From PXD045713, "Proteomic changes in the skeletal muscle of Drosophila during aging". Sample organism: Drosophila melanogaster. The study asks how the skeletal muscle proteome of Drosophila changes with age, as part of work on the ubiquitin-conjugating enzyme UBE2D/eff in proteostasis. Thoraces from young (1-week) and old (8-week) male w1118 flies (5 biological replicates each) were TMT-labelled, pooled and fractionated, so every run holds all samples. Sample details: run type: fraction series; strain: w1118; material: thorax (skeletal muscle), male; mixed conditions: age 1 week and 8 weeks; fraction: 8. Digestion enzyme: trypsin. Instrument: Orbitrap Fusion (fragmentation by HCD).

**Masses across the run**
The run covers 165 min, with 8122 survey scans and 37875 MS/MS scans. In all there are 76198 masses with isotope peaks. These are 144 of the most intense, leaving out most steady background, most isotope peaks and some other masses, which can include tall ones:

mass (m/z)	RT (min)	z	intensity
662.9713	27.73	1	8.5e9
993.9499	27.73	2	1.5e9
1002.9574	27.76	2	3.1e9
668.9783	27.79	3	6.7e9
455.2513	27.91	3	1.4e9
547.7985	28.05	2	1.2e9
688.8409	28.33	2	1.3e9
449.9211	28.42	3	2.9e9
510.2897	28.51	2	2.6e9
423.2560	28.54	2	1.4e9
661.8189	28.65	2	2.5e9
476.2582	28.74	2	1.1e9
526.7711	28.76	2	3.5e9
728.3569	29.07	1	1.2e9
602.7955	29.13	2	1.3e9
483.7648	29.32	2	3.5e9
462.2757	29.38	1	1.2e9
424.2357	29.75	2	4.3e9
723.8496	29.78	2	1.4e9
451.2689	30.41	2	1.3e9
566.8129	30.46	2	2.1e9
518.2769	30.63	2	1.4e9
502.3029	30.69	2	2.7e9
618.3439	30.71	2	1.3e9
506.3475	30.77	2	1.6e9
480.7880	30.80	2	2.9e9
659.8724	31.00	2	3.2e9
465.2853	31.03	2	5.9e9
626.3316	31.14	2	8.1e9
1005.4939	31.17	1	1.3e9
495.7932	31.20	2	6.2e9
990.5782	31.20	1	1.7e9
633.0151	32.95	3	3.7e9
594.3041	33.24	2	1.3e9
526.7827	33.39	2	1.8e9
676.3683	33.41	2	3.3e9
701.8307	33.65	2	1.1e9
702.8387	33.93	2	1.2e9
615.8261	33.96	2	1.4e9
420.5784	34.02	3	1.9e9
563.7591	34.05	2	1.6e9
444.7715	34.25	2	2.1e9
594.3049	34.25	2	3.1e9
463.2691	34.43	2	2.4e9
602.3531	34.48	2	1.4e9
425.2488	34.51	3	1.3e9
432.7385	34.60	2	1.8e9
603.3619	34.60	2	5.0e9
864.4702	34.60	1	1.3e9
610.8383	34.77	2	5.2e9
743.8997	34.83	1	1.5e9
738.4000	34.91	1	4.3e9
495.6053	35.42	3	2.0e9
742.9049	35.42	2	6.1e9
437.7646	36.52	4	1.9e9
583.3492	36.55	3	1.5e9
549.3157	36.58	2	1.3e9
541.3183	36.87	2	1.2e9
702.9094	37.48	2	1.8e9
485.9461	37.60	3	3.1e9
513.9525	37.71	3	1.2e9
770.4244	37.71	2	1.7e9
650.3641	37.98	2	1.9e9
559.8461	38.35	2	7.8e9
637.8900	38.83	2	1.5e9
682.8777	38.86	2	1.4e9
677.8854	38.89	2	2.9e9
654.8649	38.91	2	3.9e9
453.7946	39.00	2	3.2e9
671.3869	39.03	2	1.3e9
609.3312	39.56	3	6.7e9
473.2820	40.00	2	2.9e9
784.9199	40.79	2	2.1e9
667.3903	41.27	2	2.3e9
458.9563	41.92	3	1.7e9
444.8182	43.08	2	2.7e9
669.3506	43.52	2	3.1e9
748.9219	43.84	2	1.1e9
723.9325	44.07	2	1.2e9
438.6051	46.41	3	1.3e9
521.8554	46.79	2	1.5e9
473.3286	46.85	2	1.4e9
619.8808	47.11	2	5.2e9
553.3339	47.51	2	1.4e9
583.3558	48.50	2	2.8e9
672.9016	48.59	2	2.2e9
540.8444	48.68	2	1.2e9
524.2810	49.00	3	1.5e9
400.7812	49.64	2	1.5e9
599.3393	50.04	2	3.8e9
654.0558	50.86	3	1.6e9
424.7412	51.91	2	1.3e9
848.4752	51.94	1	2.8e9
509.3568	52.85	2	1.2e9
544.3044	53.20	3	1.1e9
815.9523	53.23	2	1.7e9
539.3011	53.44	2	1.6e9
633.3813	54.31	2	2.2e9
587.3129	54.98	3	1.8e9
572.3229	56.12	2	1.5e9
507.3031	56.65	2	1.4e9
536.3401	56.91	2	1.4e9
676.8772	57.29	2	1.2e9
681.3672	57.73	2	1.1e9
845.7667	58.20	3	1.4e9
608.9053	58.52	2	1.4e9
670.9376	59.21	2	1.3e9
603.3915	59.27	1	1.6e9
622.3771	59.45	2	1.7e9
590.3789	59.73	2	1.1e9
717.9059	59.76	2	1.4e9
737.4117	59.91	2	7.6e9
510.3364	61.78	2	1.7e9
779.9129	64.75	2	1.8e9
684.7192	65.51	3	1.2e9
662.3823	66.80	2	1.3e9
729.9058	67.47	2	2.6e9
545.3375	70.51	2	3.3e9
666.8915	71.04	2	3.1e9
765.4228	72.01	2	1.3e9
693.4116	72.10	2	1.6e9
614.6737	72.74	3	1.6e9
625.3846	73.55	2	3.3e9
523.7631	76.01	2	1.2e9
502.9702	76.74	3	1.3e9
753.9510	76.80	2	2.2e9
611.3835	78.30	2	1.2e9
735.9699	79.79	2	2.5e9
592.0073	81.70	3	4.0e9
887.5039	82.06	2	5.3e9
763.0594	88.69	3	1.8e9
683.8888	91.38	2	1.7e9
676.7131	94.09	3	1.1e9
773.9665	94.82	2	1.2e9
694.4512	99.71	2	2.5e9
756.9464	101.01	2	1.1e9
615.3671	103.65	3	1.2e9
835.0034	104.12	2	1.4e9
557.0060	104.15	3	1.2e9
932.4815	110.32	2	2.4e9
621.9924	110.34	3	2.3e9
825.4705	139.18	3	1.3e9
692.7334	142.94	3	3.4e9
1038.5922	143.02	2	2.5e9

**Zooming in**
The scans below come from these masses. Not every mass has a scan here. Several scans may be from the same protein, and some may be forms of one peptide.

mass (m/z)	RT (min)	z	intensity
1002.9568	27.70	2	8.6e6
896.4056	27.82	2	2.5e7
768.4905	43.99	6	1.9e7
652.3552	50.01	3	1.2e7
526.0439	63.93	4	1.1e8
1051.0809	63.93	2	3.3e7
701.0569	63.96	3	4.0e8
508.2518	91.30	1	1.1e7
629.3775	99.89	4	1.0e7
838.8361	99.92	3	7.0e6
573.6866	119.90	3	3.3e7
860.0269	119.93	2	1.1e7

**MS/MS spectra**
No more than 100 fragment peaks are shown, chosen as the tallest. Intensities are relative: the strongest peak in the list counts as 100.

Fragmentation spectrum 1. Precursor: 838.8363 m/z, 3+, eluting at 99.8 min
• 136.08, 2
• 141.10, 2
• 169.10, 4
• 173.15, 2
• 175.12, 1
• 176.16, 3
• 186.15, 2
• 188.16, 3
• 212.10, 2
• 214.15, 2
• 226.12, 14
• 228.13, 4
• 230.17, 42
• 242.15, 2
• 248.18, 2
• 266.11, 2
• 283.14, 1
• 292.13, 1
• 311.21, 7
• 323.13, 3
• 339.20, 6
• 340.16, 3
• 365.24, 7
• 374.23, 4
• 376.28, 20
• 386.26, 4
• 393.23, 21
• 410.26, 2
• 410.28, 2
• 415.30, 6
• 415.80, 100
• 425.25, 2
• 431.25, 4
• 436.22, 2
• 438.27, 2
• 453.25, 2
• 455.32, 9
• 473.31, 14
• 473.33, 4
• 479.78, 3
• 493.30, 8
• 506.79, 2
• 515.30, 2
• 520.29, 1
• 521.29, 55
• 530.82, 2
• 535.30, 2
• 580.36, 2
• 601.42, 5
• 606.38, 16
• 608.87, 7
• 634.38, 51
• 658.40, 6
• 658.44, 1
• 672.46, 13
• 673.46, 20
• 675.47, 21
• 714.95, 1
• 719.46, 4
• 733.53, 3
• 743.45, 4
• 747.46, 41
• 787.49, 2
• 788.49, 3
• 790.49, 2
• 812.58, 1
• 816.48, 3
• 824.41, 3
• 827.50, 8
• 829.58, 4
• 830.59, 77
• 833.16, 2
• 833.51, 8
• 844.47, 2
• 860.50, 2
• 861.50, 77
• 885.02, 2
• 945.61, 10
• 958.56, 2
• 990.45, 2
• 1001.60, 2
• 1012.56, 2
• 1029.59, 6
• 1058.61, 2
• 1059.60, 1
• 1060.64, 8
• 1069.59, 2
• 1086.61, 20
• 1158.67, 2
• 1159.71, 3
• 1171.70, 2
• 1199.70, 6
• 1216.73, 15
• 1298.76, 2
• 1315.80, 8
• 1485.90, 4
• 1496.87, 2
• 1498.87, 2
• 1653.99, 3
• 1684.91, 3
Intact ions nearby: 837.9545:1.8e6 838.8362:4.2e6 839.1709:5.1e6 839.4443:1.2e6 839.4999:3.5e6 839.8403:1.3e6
Peptide: (+229.16)-YQILNPAGIVGVDDPK(+229.16)K(+229.16)
Posterior probability: 0.99
Source protein: a variant or close relative of Myosin heavy chain, muscle (Mhc, P05661)
Annotation:
mz,ion
136.08,imm. Y
141.10,int PA-CO
169.10,int PA
212.10,int NP
214.15,int QI-CO
226.12,int PAG
228.13,int LN
230.17,whole tag
242.15,int QI
283.14,int NPA
339.20,int PAGI
340.16,int NPAG
365.24,a1
376.28,y1
393.23,b1
415.80,y3++
438.27,int ILNP
455.32,int PK(+229.16)
473.31,y4++
493.30,a2
521.29,b2
530.82,y5++
580.36,y6++
606.38,a3
608.87,y7++
634.38,b3
658.40,y8++
714.95,y9++
719.46,a4
733.53,y2
743.45,y10++
747.46,b4
812.58,y3-H2O
827.50,y12++
830.59,y3
833.16,parent-NH3+++
833.51,a5
844.47,b5-NH3
861.50,b5
945.61,y4
958.56,b6
1001.60,a7
1012.56,b7-NH3
1029.59,b7
1060.64,y5
1069.59,b8-NH3
1086.61,b8
1159.71,y6
1171.70,a9
1199.70,b9
1216.73,y7
1298.76,b10
1315.80,y8
1485.90,y10
1653.99,y12
1684.91,b14

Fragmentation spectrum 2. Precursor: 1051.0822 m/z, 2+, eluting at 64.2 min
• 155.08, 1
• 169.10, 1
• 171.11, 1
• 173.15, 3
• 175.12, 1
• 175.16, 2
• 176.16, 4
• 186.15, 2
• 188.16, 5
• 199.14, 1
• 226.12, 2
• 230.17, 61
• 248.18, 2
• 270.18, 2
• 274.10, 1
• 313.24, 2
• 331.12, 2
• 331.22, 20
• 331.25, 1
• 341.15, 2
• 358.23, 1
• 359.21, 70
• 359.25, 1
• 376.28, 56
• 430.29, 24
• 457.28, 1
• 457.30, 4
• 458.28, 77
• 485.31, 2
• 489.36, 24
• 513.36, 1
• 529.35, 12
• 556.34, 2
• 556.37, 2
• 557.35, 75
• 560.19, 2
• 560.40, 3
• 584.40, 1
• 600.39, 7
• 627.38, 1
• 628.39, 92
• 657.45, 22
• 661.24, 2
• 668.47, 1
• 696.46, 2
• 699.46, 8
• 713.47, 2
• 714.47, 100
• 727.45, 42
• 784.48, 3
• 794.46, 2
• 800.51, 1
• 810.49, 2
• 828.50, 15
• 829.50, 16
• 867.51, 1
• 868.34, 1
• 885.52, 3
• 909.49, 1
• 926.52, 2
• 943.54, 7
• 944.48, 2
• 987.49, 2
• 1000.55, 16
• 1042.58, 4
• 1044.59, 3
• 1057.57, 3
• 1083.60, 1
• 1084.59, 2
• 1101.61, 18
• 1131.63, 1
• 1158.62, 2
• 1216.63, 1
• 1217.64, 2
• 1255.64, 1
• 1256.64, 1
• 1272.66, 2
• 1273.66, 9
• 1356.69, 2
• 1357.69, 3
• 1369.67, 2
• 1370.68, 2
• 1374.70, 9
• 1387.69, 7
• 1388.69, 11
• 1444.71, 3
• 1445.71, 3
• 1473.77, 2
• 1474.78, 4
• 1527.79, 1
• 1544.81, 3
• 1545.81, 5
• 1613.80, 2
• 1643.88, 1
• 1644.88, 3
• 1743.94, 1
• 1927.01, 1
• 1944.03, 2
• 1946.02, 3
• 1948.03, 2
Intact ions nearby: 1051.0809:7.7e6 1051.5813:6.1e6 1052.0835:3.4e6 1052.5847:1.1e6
Peptide: (+229.16)-EVVAVTGDGTNDGPALK(+229.16)
Posterior probability: 0.99
Source protein: Calcium-transporting ATPase (PMCA, Q59DP9)
Annotation:
mz,ion
155.08,int GP
169.10,int PA
171.11,int VA
199.14,int VV
226.12,int GPA
230.17,whole tag
270.18,int VVA
274.10,int TGD
331.12,int TND
331.22,a1
341.15,int DGPA
359.21,b1
359.25,y1-NH3
376.28,y1
430.29,a2
458.28,b2
489.36,y2
529.35,a3
557.35,b3
560.40,y3
600.39,a4
628.39,b4
657.45,y4
699.46,a5
714.47,y5
727.45,b5
800.51,a6
810.49,b6-H2O
828.50,b6
829.50,y6
867.51,b7-H2O
885.52,b7
926.52,y7-NH3
943.54,y7
1000.55,b8
1044.59,y8
1057.57,b9
1083.60,y9-H2O
1084.59,y9-NH3
1101.61,y9
1158.62,b10
1216.63,y10
1217.64,y10 iso1
1255.64,b11-NH3
1256.64,b11-NH3 iso1
1272.66,b11
1273.66,y11
1356.69,y12-H2O
1357.69,y12-NH3
1369.67,b12-H2O
1370.68,b12-H2O iso1
1374.70,y12
1387.69,b12
1388.69,b12 iso1
1444.71,b13
1445.71,b13 iso1
1473.77,y13
1474.78,y13 iso1
1527.79,y14-NH3
1544.81,y14
1545.81,y14 iso1
1643.88,y15

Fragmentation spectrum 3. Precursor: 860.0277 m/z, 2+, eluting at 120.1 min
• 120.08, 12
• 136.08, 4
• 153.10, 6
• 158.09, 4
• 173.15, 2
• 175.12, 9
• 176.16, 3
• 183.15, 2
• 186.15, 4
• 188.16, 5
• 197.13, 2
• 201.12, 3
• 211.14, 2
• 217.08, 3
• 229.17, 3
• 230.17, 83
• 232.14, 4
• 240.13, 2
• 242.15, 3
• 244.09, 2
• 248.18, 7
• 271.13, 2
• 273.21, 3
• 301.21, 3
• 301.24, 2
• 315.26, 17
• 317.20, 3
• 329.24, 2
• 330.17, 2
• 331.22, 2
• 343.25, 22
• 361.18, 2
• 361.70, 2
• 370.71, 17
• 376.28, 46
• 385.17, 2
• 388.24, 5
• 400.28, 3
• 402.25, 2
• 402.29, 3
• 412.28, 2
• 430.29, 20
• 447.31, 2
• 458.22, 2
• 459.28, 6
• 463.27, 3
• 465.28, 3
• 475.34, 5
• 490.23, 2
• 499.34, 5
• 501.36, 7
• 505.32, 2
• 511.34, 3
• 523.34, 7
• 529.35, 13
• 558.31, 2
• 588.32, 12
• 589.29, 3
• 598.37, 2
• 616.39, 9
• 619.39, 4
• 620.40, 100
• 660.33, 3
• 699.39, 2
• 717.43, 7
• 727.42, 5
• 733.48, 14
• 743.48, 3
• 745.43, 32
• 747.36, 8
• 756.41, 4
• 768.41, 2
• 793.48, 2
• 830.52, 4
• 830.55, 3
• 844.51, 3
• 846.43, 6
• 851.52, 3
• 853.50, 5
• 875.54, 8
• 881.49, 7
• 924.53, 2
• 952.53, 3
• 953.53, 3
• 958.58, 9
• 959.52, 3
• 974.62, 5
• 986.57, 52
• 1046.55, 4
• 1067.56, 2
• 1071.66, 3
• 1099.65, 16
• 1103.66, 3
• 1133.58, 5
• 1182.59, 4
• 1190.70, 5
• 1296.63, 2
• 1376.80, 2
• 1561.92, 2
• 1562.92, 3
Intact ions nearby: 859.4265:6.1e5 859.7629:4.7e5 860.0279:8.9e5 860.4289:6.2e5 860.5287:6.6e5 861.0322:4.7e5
Peptide: (+229.16)-ISVSELQIPFK(+229.16)
Posterior probability: 0.99
Source protein: ALG-2 interacting protein X (ALiX, Q9VB05)
Annotation:
mz,ion
120.08,imm. F
183.15,int IP-CO
211.14,int IP
217.08,int SE
230.17,whole tag
242.15,int LQ
315.26,a1
330.17,int SEL
343.25,b1
376.28,y1
402.29,a2
412.28,b2-H2O
430.29,b2
458.22,int SELQ
501.36,a3
511.34,b3-H2O
523.34,y2
529.35,b3
598.37,b4-H2O
616.39,b4
620.40,y3
717.43,a5
727.42,b5-H2O
733.48,y4
745.43,b5
844.51,y5-NH3
851.52,parent-NH3++
958.58,a7
974.62,y6
986.57,b7
1071.66,a8
1099.65,b8
1103.66,y7
1190.70,y8
1376.80,y10

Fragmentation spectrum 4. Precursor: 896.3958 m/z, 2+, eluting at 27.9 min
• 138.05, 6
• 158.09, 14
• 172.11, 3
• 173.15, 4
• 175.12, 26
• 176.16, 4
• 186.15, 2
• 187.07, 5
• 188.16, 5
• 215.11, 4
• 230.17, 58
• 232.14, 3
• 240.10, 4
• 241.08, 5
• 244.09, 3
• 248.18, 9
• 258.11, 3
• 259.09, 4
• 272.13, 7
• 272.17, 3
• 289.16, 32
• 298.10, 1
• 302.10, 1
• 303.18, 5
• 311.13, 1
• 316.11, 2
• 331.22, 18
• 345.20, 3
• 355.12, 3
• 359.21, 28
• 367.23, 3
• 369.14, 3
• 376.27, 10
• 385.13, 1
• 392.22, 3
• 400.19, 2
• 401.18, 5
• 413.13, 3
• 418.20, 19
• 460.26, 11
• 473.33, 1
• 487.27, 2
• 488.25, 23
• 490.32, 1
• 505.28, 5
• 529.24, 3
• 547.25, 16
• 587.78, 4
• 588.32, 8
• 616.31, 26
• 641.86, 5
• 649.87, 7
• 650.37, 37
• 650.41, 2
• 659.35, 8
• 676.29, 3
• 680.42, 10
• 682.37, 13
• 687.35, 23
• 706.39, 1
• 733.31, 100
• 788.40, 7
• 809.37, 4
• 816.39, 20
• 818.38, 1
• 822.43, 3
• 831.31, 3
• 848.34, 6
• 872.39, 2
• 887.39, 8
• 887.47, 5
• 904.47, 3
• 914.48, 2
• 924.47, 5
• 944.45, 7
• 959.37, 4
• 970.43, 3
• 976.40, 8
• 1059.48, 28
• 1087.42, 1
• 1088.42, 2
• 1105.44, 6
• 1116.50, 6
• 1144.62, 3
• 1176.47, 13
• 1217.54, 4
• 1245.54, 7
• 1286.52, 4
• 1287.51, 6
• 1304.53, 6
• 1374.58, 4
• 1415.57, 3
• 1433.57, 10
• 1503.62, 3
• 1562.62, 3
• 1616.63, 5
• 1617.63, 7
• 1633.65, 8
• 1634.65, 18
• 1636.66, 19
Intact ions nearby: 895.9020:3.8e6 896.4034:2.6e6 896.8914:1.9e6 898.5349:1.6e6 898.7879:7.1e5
Peptide: (+229.16)-EEQAEQDGEEEGGR
Posterior probability: 0.99
Source protein: Myosin heavy chain, muscle (Mhc, P05661)
Annotation:
mz,ion
158.09,y1-NH3
175.12,y1
187.07,int GE
215.11,y2-NH3
230.17,whole tag
232.14,y2
240.10,int EQ-H2O
241.08,int EE-H2O
244.09,int QD
258.11,int EQ
259.09,int EE
272.13,y3-NH3
289.16,y3
298.10,int GEE-H2O
302.10,int DGE
316.11,int GEE
331.22,a1
359.21,b1
400.19,y4-H2O
401.18,y4-NH3
418.20,y4
460.26,a2
488.25,b2
529.24,y5-H2O
547.25,y5
588.32,a3
616.31,b3
659.35,a4
676.29,y6
687.35,b4
733.31,y7
788.40,a5
816.39,b5
831.31,y8-NH3
848.34,y8
887.39,parent-H2O++
944.45,b6
959.37,y9-NH3
976.40,y9
1059.48,b7
1087.42,y10-H2O
1105.44,y10
1116.50,b8
1176.47,y11
1217.54,a9
1245.54,b9
1286.52,y12-H2O
1287.51,y12-NH3
1304.53,y12
1374.58,b10
1415.57,y13-H2O
1433.57,y13
1503.62,b11

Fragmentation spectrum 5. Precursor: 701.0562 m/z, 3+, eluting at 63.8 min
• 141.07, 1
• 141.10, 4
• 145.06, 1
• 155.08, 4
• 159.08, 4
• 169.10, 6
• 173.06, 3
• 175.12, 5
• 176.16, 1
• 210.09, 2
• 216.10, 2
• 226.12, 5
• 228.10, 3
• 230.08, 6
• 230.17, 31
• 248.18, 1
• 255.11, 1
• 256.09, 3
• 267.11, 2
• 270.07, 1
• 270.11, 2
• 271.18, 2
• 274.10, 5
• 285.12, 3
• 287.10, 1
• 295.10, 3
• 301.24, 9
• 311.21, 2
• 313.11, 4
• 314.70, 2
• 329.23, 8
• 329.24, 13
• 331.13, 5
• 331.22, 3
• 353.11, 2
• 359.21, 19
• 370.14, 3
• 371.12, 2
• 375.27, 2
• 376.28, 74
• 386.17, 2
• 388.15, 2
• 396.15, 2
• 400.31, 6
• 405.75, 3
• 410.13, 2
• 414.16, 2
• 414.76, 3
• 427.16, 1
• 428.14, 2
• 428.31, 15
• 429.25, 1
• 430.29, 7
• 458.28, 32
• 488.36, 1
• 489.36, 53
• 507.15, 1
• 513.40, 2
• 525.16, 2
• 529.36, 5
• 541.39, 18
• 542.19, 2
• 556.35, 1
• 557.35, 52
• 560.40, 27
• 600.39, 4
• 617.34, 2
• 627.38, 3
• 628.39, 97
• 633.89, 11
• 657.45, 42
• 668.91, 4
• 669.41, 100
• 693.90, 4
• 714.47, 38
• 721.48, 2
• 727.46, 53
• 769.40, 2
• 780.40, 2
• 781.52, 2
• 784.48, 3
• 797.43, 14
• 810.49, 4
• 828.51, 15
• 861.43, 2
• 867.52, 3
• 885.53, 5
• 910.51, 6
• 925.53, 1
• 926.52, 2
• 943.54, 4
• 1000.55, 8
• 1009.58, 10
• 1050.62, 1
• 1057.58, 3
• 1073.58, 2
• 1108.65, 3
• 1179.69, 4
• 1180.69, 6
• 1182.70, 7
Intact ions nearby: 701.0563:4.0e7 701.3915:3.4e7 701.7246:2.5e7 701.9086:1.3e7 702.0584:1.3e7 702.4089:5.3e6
The same neutral mass as scan 2, in a different charge state and at about the same time. The peaks in common include that scan's b8, b9, y1, y2, y3, y4, y5 and y7.
Peptide: (+229.16)-EVVAVTGDGTNDGPALK(+229.16)
Posterior probability: 0.99
Source protein: Calcium-transporting ATPase (PMCA, Q59DP9)
Annotation:
mz,ion
141.07,int TG-H2O
141.10,int PA-CO
145.06,int GD-CO
155.08,int GP
159.08,int TG
169.10,int PA
173.06,int GD
216.10,int TN
226.12,int GPA
230.08,int ND
230.17,whole tag
256.09,int TGD-H2O
270.11,int DGP
274.10,int TGD
287.10,int NDG
313.11,int TND-H2O
329.23,y4++
331.13,int TND
331.22,a1
359.21,b1
376.28,y1
388.15,int DGTN
430.29,a2
458.28,b2
489.36,y2
529.36,a3
557.35,b3
560.40,y3
600.39,a4
628.39,b4
657.45,y4
714.47,y5
727.46,b5
810.49,b6-H2O
828.51,b6
867.52,b7-H2O
885.53,b7
925.53,y7-H2O
926.52,y7-NH3
943.54,y7
1000.55,b8
1057.58,b9
Probable second peptide in the scan: (+229.16)-VVLPM(+15.99)NSQIR [z=2] - y1 175.12, b2 428.31, b3 541.39, y5 617.34, y7 861.43, y9 1073.58

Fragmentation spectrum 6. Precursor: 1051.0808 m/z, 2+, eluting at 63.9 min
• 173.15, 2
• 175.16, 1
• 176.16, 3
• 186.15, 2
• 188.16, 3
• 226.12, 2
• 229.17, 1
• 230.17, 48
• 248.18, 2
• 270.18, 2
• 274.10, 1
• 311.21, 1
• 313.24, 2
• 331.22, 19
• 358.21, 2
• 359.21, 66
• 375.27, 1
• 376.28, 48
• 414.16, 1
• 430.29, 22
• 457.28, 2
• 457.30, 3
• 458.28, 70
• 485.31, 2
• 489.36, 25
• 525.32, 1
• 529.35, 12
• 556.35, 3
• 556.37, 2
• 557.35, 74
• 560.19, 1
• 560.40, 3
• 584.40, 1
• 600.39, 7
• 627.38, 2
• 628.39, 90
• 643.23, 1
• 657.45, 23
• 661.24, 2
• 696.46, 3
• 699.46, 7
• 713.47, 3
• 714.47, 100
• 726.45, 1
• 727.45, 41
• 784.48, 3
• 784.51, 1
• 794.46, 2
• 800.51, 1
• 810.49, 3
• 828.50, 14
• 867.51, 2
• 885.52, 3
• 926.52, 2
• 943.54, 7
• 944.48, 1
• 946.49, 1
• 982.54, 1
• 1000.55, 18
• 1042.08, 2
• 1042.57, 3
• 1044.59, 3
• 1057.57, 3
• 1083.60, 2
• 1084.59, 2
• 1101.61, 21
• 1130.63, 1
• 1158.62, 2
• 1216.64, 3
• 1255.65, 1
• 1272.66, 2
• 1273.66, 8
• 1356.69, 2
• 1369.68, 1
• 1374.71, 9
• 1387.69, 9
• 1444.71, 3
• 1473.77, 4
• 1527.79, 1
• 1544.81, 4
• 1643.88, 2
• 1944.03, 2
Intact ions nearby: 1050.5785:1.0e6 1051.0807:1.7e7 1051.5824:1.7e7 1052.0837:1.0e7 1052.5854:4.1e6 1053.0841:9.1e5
The same neutral mass as scan 5, in a different charge state and at about the same time. The peaks in common include scan 5's b8, b9, y1, y2, y3, y4, y5 and y7.
Peptide: (+229.16)-EVVAVTGDGTNDGPALK(+229.16)
Posterior probability: 0.99
Source protein: Calcium-transporting ATPase (PMCA, Q59DP9)
Annotation:
mz,ion
226.12,int GPA
230.17,whole tag
270.18,int VVA
274.10,int TGD
331.22,a1
359.21,b1
376.28,y1
430.29,a2
458.28,b2
489.36,y2
529.35,a3
557.35,b3
560.40,y3
600.39,a4
628.39,b4
657.45,y4
699.46,a5
714.47,y5
727.45,b5
800.51,a6
810.49,b6-H2O
828.50,b6
867.51,b7-H2O
885.52,b7
926.52,y7-NH3
943.54,y7
982.54,b8-H2O
1000.55,b8
1042.08,parent-H2O++
1042.57,parent-NH3++
1044.59,y8
1057.57,b9
1083.60,y9-H2O
1084.59,y9-NH3
1101.61,y9
1130.63,a10
1158.62,b10
1216.64,y10
1272.66,b11
1273.66,y11
1356.69,y12-H2O
1369.68,b12-H2O
1374.71,y12
1387.69,b12
1444.71,b13
1473.77,y13
1527.79,y14-NH3
1544.81,y14
1643.88,y15

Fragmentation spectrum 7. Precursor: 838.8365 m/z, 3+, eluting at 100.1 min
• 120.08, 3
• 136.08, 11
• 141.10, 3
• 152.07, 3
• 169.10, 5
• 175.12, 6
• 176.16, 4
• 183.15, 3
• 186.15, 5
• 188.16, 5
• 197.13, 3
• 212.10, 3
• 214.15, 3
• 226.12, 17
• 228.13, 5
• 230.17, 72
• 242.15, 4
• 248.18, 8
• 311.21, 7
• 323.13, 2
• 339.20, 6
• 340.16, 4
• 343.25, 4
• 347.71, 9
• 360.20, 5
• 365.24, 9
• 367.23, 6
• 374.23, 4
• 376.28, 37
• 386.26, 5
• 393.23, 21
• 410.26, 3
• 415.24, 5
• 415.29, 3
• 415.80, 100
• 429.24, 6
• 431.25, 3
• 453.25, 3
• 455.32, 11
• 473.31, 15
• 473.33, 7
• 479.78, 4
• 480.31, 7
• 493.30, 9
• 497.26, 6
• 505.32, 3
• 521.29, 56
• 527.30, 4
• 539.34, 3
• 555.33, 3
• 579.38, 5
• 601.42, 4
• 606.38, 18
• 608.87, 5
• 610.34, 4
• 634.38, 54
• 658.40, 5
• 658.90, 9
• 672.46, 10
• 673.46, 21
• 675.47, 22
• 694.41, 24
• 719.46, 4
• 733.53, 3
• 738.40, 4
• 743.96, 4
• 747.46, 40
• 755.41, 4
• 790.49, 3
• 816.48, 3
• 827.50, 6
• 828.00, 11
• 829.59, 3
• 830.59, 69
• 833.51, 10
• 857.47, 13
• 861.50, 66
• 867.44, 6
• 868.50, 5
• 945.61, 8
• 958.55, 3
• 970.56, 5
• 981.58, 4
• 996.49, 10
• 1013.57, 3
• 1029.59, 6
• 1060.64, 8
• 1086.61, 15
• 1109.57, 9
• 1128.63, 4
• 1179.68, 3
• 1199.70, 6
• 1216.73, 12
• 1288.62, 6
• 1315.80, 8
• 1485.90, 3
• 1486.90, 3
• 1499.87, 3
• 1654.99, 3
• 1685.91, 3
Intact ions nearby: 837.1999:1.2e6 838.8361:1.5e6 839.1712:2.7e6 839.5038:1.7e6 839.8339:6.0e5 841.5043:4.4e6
Same precursor as scan 1 and at about the same time. Recurring here: scan 1's y4++, y5, y7, y7++, y8, y8++, y10 and y12++.
Peptide: (+229.16)-YQILNPAGIVGVDDPK(+229.16)K(+229.16)
Posterior probability: 0.99
Source protein: a variant or close relative of Myosin heavy chain, muscle (Mhc, P05661)
Annotation:
mz,ion
136.08,imm. Y
141.10,int PA-CO
169.10,int PA
212.10,int NP
214.15,int QI-CO
226.12,int PAG
228.13,int LN
230.17,whole tag
242.15,int QI
339.20,int PAGI
340.16,int NPAG
365.24,a1
376.28,y1
393.23,b1
415.80,y3++
455.32,int PK(+229.16)
473.31,y4++
493.30,a2
521.29,b2
606.38,a3
608.87,y7++
634.38,b3
658.40,y8++
658.90,y8++ iso1
719.46,a4
733.53,y2
747.46,b4
827.50,y12++
828.00,y12++ iso1
830.59,y3
833.51,a5
861.50,b5
945.61,y4
958.55,b6
1029.59,b7
1060.64,y5
1086.61,b8
1199.70,b9
1216.73,y7
1315.80,y8
1485.90,y10
1486.90,y10 iso1

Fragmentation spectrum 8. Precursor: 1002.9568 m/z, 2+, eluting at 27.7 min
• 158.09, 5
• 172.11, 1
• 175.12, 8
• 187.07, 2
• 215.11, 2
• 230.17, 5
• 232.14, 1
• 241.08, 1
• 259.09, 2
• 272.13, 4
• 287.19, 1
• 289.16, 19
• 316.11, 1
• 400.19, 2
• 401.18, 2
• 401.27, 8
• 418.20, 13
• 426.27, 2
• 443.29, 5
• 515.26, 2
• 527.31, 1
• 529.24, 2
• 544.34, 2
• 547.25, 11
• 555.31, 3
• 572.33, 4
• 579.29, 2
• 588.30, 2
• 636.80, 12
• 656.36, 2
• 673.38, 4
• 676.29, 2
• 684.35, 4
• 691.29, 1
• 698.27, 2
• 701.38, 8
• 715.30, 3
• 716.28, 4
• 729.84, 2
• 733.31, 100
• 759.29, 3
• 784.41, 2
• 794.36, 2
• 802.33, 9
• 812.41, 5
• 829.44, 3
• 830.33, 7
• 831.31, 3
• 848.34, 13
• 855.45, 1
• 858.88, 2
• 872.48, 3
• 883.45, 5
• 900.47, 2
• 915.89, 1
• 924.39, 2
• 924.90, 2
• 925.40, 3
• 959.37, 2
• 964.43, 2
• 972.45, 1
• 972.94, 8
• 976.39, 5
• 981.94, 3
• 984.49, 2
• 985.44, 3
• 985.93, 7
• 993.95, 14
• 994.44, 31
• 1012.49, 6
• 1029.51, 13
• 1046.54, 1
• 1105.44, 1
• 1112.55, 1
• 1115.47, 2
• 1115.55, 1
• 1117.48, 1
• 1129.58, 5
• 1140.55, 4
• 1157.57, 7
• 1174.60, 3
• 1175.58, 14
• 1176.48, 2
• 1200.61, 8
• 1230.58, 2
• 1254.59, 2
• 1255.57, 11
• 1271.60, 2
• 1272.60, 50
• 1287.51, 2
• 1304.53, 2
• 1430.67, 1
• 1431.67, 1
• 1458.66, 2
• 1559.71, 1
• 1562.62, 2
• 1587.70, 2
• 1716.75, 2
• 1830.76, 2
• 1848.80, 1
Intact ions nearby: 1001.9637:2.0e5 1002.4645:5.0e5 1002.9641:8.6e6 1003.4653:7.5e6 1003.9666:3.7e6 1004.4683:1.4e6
Relative to scan 4, the neutral mass is about 213.12 Da heavier. Recurring here: that scan's y5, y6, y7, y8, y9, y10, y11 and y12. Moved by the same mass: that scan's b1 to 572.33 (b3 here), b2 to 701.38 (b4 here), b3 to 829.44 (b5 here), b4 to 900.47 (b6 here), b5 to 1029.51 (b7 here).
Peptide: (+229.16)-GREEQAEQDGEEEGGR
Posterior probability: 0.99
Source protein: Myosin heavy chain, muscle (Mhc, P05661)
Annotation:
mz,ion
158.09,y1-NH3
175.12,y1
187.07,int GE
215.11,y2-NH3
230.17,whole tag
232.14,y2
241.08,int EE-H2O
259.09,int EE
272.13,y3-NH3
287.19,b1
289.16,y3
316.11,int GEE
400.19,y4-H2O
401.18,y4-NH3
418.20,y4
426.27,b2-NH3
443.29,b2
529.24,y5-H2O
544.34,a3
547.25,y5
555.31,b3-NH3
572.33,b3
579.29,b8++
636.80,b9++
673.38,a4
676.29,y6
684.35,b4-NH3
701.38,b4
715.30,y7-H2O
716.28,y7-NH3
729.84,b11++
733.31,y7
794.36,b12++
812.41,b5-NH3
829.44,b5
830.33,y8-H2O
831.31,y8-NH3
848.34,y8
858.88,b13++
872.48,a6
883.45,b6-NH3
900.47,b6
915.89,b15++
959.37,y9-NH3
976.39,y9
993.95,parent-H2O++
994.44,parent-NH3++
1012.49,b7-NH3
1029.51,b7
1105.44,y10
1129.58,a8
1140.55,b8-NH3
1157.57,b8
1176.48,y11
1254.59,b9-H2O
1255.57,b9-NH3
1272.60,b9
1287.51,y12-NH3
1304.53,y12
1430.67,a11
1431.67,a11 iso1
1458.66,b11
1559.71,a12
1562.62,y14
1587.70,b12
1716.75,b13

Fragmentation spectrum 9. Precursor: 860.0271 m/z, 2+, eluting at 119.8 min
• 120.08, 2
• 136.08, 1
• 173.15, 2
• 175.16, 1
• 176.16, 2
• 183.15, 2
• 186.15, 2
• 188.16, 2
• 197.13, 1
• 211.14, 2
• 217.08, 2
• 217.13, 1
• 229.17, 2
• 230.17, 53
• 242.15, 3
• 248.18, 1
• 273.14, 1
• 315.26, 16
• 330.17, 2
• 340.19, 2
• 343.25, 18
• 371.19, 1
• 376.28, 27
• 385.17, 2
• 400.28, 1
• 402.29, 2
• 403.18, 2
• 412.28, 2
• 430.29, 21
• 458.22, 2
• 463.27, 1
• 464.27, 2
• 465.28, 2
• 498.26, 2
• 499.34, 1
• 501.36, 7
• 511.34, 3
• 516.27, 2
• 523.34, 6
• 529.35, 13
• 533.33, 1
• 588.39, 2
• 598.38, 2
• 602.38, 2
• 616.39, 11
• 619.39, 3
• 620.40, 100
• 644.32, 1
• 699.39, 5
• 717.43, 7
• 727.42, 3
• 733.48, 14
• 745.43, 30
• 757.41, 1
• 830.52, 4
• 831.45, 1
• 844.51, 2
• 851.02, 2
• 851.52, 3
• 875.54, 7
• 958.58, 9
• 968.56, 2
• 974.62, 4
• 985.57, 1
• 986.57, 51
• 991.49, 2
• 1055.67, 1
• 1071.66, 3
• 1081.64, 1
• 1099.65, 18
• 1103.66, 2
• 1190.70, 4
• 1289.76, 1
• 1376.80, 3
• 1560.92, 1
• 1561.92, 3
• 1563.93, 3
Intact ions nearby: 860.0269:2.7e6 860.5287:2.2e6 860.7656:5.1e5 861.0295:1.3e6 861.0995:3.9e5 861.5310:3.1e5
Same precursor as scan 3 and at about the same time. Shared peaks include scan 3's y1, y2, y3, y4, y6, y7, y8 and y10.
Peptide: (+229.16)-ISVSELQIPFK(+229.16)
Posterior probability: 0.99
Source protein: ALG-2 interacting protein X (ALiX, Q9VB05)
Annotation:
mz,ion
120.08,imm. F
183.15,int IP-CO
211.14,int IP
217.08,int SE
230.17,whole tag
242.15,int LQ
315.26,a1
330.17,int SEL
343.25,b1
371.19,int ELQ
376.28,y1
402.29,a2
403.18,int SVSE
412.28,b2-H2O
430.29,b2
458.22,int SELQ
501.36,a3
511.34,b3-H2O
523.34,y2
529.35,b3
588.39,a4
598.38,b4-H2O
602.38,y3-H2O
616.39,b4
620.40,y3
717.43,a5
727.42,b5-H2O
733.48,y4
745.43,b5
844.51,y5-NH3
851.02,parent-H2O++
851.52,parent-NH3++
958.58,a7
968.56,b7-H2O
974.62,y6
986.57,b7
1071.66,a8
1081.64,b8-H2O
1099.65,b8
1103.66,y7
1190.70,y8
1289.76,y9
1376.80,y10

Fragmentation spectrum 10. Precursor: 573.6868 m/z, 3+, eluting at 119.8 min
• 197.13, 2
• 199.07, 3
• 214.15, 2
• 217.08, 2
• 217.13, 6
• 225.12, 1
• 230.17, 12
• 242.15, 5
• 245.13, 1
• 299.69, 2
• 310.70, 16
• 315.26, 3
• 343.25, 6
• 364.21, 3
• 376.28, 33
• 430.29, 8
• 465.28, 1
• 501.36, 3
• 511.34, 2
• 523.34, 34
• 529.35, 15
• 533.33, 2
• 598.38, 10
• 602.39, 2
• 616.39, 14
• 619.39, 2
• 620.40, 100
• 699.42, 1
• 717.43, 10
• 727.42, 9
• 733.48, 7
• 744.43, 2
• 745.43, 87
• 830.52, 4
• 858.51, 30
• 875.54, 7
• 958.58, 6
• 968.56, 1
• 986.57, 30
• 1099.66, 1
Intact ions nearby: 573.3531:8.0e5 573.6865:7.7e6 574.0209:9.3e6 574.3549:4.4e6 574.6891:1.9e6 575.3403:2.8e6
Same neutral mass as scan 9, at another charge and at about the same time. The peaks in common include scan 9's b4, b5, b7, b8, y1, y2, y3 and y4.
Peptide: (+229.16)-ISVSELQIPFK(+229.16)
Posterior probability: 0.99
Source protein: ALG-2 interacting protein X (ALiX, Q9VB05)
Annotation:
mz,ion
199.07,int SE-H2O
214.15,int LQ-CO
217.08,int SE
217.13,int PF-CO
230.17,whole tag
242.15,int LQ
245.13,int PF
310.70,y3++
315.26,a1
343.25,b1
376.28,y1
430.29,b2
501.36,a3
511.34,b3-H2O
523.34,y2
529.35,b3
598.38,b4-H2O
602.39,y3-H2O
616.39,b4
620.40,y3
717.43,a5
727.42,b5-H2O
733.48,y4
745.43,b5
830.52,a6
858.51,b6
958.58,a7
968.56,b7-H2O
986.57,b7
1099.66,b8

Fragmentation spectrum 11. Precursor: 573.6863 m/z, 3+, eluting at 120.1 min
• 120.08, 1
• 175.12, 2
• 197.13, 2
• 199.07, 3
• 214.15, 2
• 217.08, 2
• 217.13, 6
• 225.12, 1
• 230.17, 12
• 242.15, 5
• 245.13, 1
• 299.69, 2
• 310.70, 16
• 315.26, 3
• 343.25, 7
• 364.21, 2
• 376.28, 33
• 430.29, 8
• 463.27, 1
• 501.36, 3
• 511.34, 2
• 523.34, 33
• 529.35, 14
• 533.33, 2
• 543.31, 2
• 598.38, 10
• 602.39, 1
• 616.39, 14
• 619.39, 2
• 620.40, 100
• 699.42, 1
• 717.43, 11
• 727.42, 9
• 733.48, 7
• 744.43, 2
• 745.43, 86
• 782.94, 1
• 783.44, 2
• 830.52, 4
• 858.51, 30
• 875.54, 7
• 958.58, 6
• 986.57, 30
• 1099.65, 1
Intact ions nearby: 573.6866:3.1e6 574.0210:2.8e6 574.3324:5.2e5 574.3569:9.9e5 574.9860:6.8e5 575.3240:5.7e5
Same precursor as scan 10 and at about the same time. Recurring here: scan 10's b6, b7, b8, y1, y2, y3, y3++ and y4.
Peptide: (+229.16)-ISVSELQIPFK(+229.16)
Posterior probability: 0.99
Source protein: ALG-2 interacting protein X (ALiX, Q9VB05)
Annotation:
mz,ion
120.08,imm. F
199.07,int SE-H2O
214.15,int LQ-CO
217.08,int SE
217.13,int PF-CO
230.17,whole tag
242.15,int LQ
245.13,int PF
310.70,y3++
315.26,a1
343.25,b1
376.28,y1
430.29,b2
501.36,a3
511.34,b3-H2O
523.34,y2
529.35,b3
598.38,b4-H2O
602.39,y3-H2O
616.39,b4
620.40,y3
717.43,a5
727.42,b5-H2O
733.48,y4
745.43,b5
830.52,a6
858.51,b6
958.58,a7
986.57,b7
1099.65,b8

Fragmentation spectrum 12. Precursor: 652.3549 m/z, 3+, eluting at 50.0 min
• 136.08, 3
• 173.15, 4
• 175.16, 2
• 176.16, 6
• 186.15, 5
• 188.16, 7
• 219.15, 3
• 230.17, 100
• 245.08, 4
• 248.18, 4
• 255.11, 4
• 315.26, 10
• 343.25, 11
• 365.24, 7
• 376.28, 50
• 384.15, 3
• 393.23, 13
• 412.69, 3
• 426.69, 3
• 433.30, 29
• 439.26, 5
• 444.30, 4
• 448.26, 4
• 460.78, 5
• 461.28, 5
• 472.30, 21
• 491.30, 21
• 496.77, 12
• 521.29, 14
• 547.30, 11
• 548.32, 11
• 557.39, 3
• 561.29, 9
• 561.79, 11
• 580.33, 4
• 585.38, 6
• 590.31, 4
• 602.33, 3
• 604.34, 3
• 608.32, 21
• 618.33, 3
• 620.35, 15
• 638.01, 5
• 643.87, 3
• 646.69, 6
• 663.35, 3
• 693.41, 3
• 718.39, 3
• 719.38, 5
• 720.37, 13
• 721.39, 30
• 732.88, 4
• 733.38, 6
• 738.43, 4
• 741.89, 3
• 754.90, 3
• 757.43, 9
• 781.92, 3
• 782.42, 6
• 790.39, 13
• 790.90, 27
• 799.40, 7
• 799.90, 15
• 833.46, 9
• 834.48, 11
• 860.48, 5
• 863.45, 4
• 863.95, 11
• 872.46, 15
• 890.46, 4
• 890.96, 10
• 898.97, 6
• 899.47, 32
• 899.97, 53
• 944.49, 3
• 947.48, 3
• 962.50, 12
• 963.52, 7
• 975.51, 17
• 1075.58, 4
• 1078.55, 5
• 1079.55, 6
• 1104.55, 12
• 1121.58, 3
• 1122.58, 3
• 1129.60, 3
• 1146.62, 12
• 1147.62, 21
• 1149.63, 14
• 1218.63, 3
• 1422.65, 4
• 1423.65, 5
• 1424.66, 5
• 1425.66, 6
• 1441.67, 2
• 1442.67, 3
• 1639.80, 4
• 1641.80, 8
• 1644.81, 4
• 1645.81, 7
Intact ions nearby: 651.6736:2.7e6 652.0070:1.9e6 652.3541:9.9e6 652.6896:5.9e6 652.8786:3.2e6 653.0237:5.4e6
Peptide: (+229.16)-YQSIRDEITEDK(+229.16)
Posterior probability: 0.99
Source protein: Calcium-transporting ATPase (PMCA, Q59DP9)
Annotation:
mz,ion
136.08,imm. Y
230.17,whole tag
365.24,a1
376.28,y1
393.23,b1
439.26,b5++
491.30,y2
496.77,b6++
521.29,b2
561.29,b7++
561.79,b7++ iso1
580.33,a3
590.31,b3-H2O
602.33,y3-H2O
608.32,b3
620.35,y3
721.39,y4
732.88,b10++
733.38,b10++ iso1
781.92,y11++
782.42,y11++ iso1
790.39,b11++
834.48,y5
860.48,b5-NH3
963.52,y6
975.51,b6-NH3
1078.55,y7
1079.55,y7 iso1
1104.55,b7-NH3
1121.58,b7
1122.58,b7 iso1

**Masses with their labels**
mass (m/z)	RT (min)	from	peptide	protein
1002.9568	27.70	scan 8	(+229.16)-GREEQAEQDGEEEGGR	Mhc
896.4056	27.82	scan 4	(+229.16)-EEQAEQDGEEEGGR	Mhc
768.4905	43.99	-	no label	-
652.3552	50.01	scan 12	(+229.16)-YQSIRDEITEDK(+229.16)	PMCA
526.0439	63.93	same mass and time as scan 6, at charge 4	(+229.16)-EVVAVTGDGTNDGPALK(+229.16)	PMCA
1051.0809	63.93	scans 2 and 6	(+229.16)-EVVAVTGDGTNDGPALK(+229.16)	PMCA
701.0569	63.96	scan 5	(+229.16)-EVVAVTGDGTNDGPALK(+229.16)	PMCA
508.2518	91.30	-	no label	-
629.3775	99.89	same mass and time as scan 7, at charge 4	(+229.16)-YQILNPAGIVGVDDPK(+229.16)K(+229.16)	a variant or close relative of Mhc
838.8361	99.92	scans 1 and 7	(+229.16)-YQILNPAGIVGVDDPK(+229.16)K(+229.16)	a variant or close relative of Mhc
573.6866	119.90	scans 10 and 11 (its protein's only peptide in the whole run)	(+229.16)-ISVSELQIPFK(+229.16)	ALiX (rests on one peptide)
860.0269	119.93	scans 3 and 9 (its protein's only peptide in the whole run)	(+229.16)-ISVSELQIPFK(+229.16)	ALiX (rests on one peptide)

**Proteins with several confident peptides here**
- Scans 1, 4, 7 and 8: 3 peptides of Myosin heavy chain, muscle (Mhc, P05661) or of its close relatives.
- Scans 2, 5, 6 and 12: 2 peptides of Calcium-transporting ATPase (PMCA, Q59DP9). These scans cover residues 544-555 and 783-799 of its 1255 residues.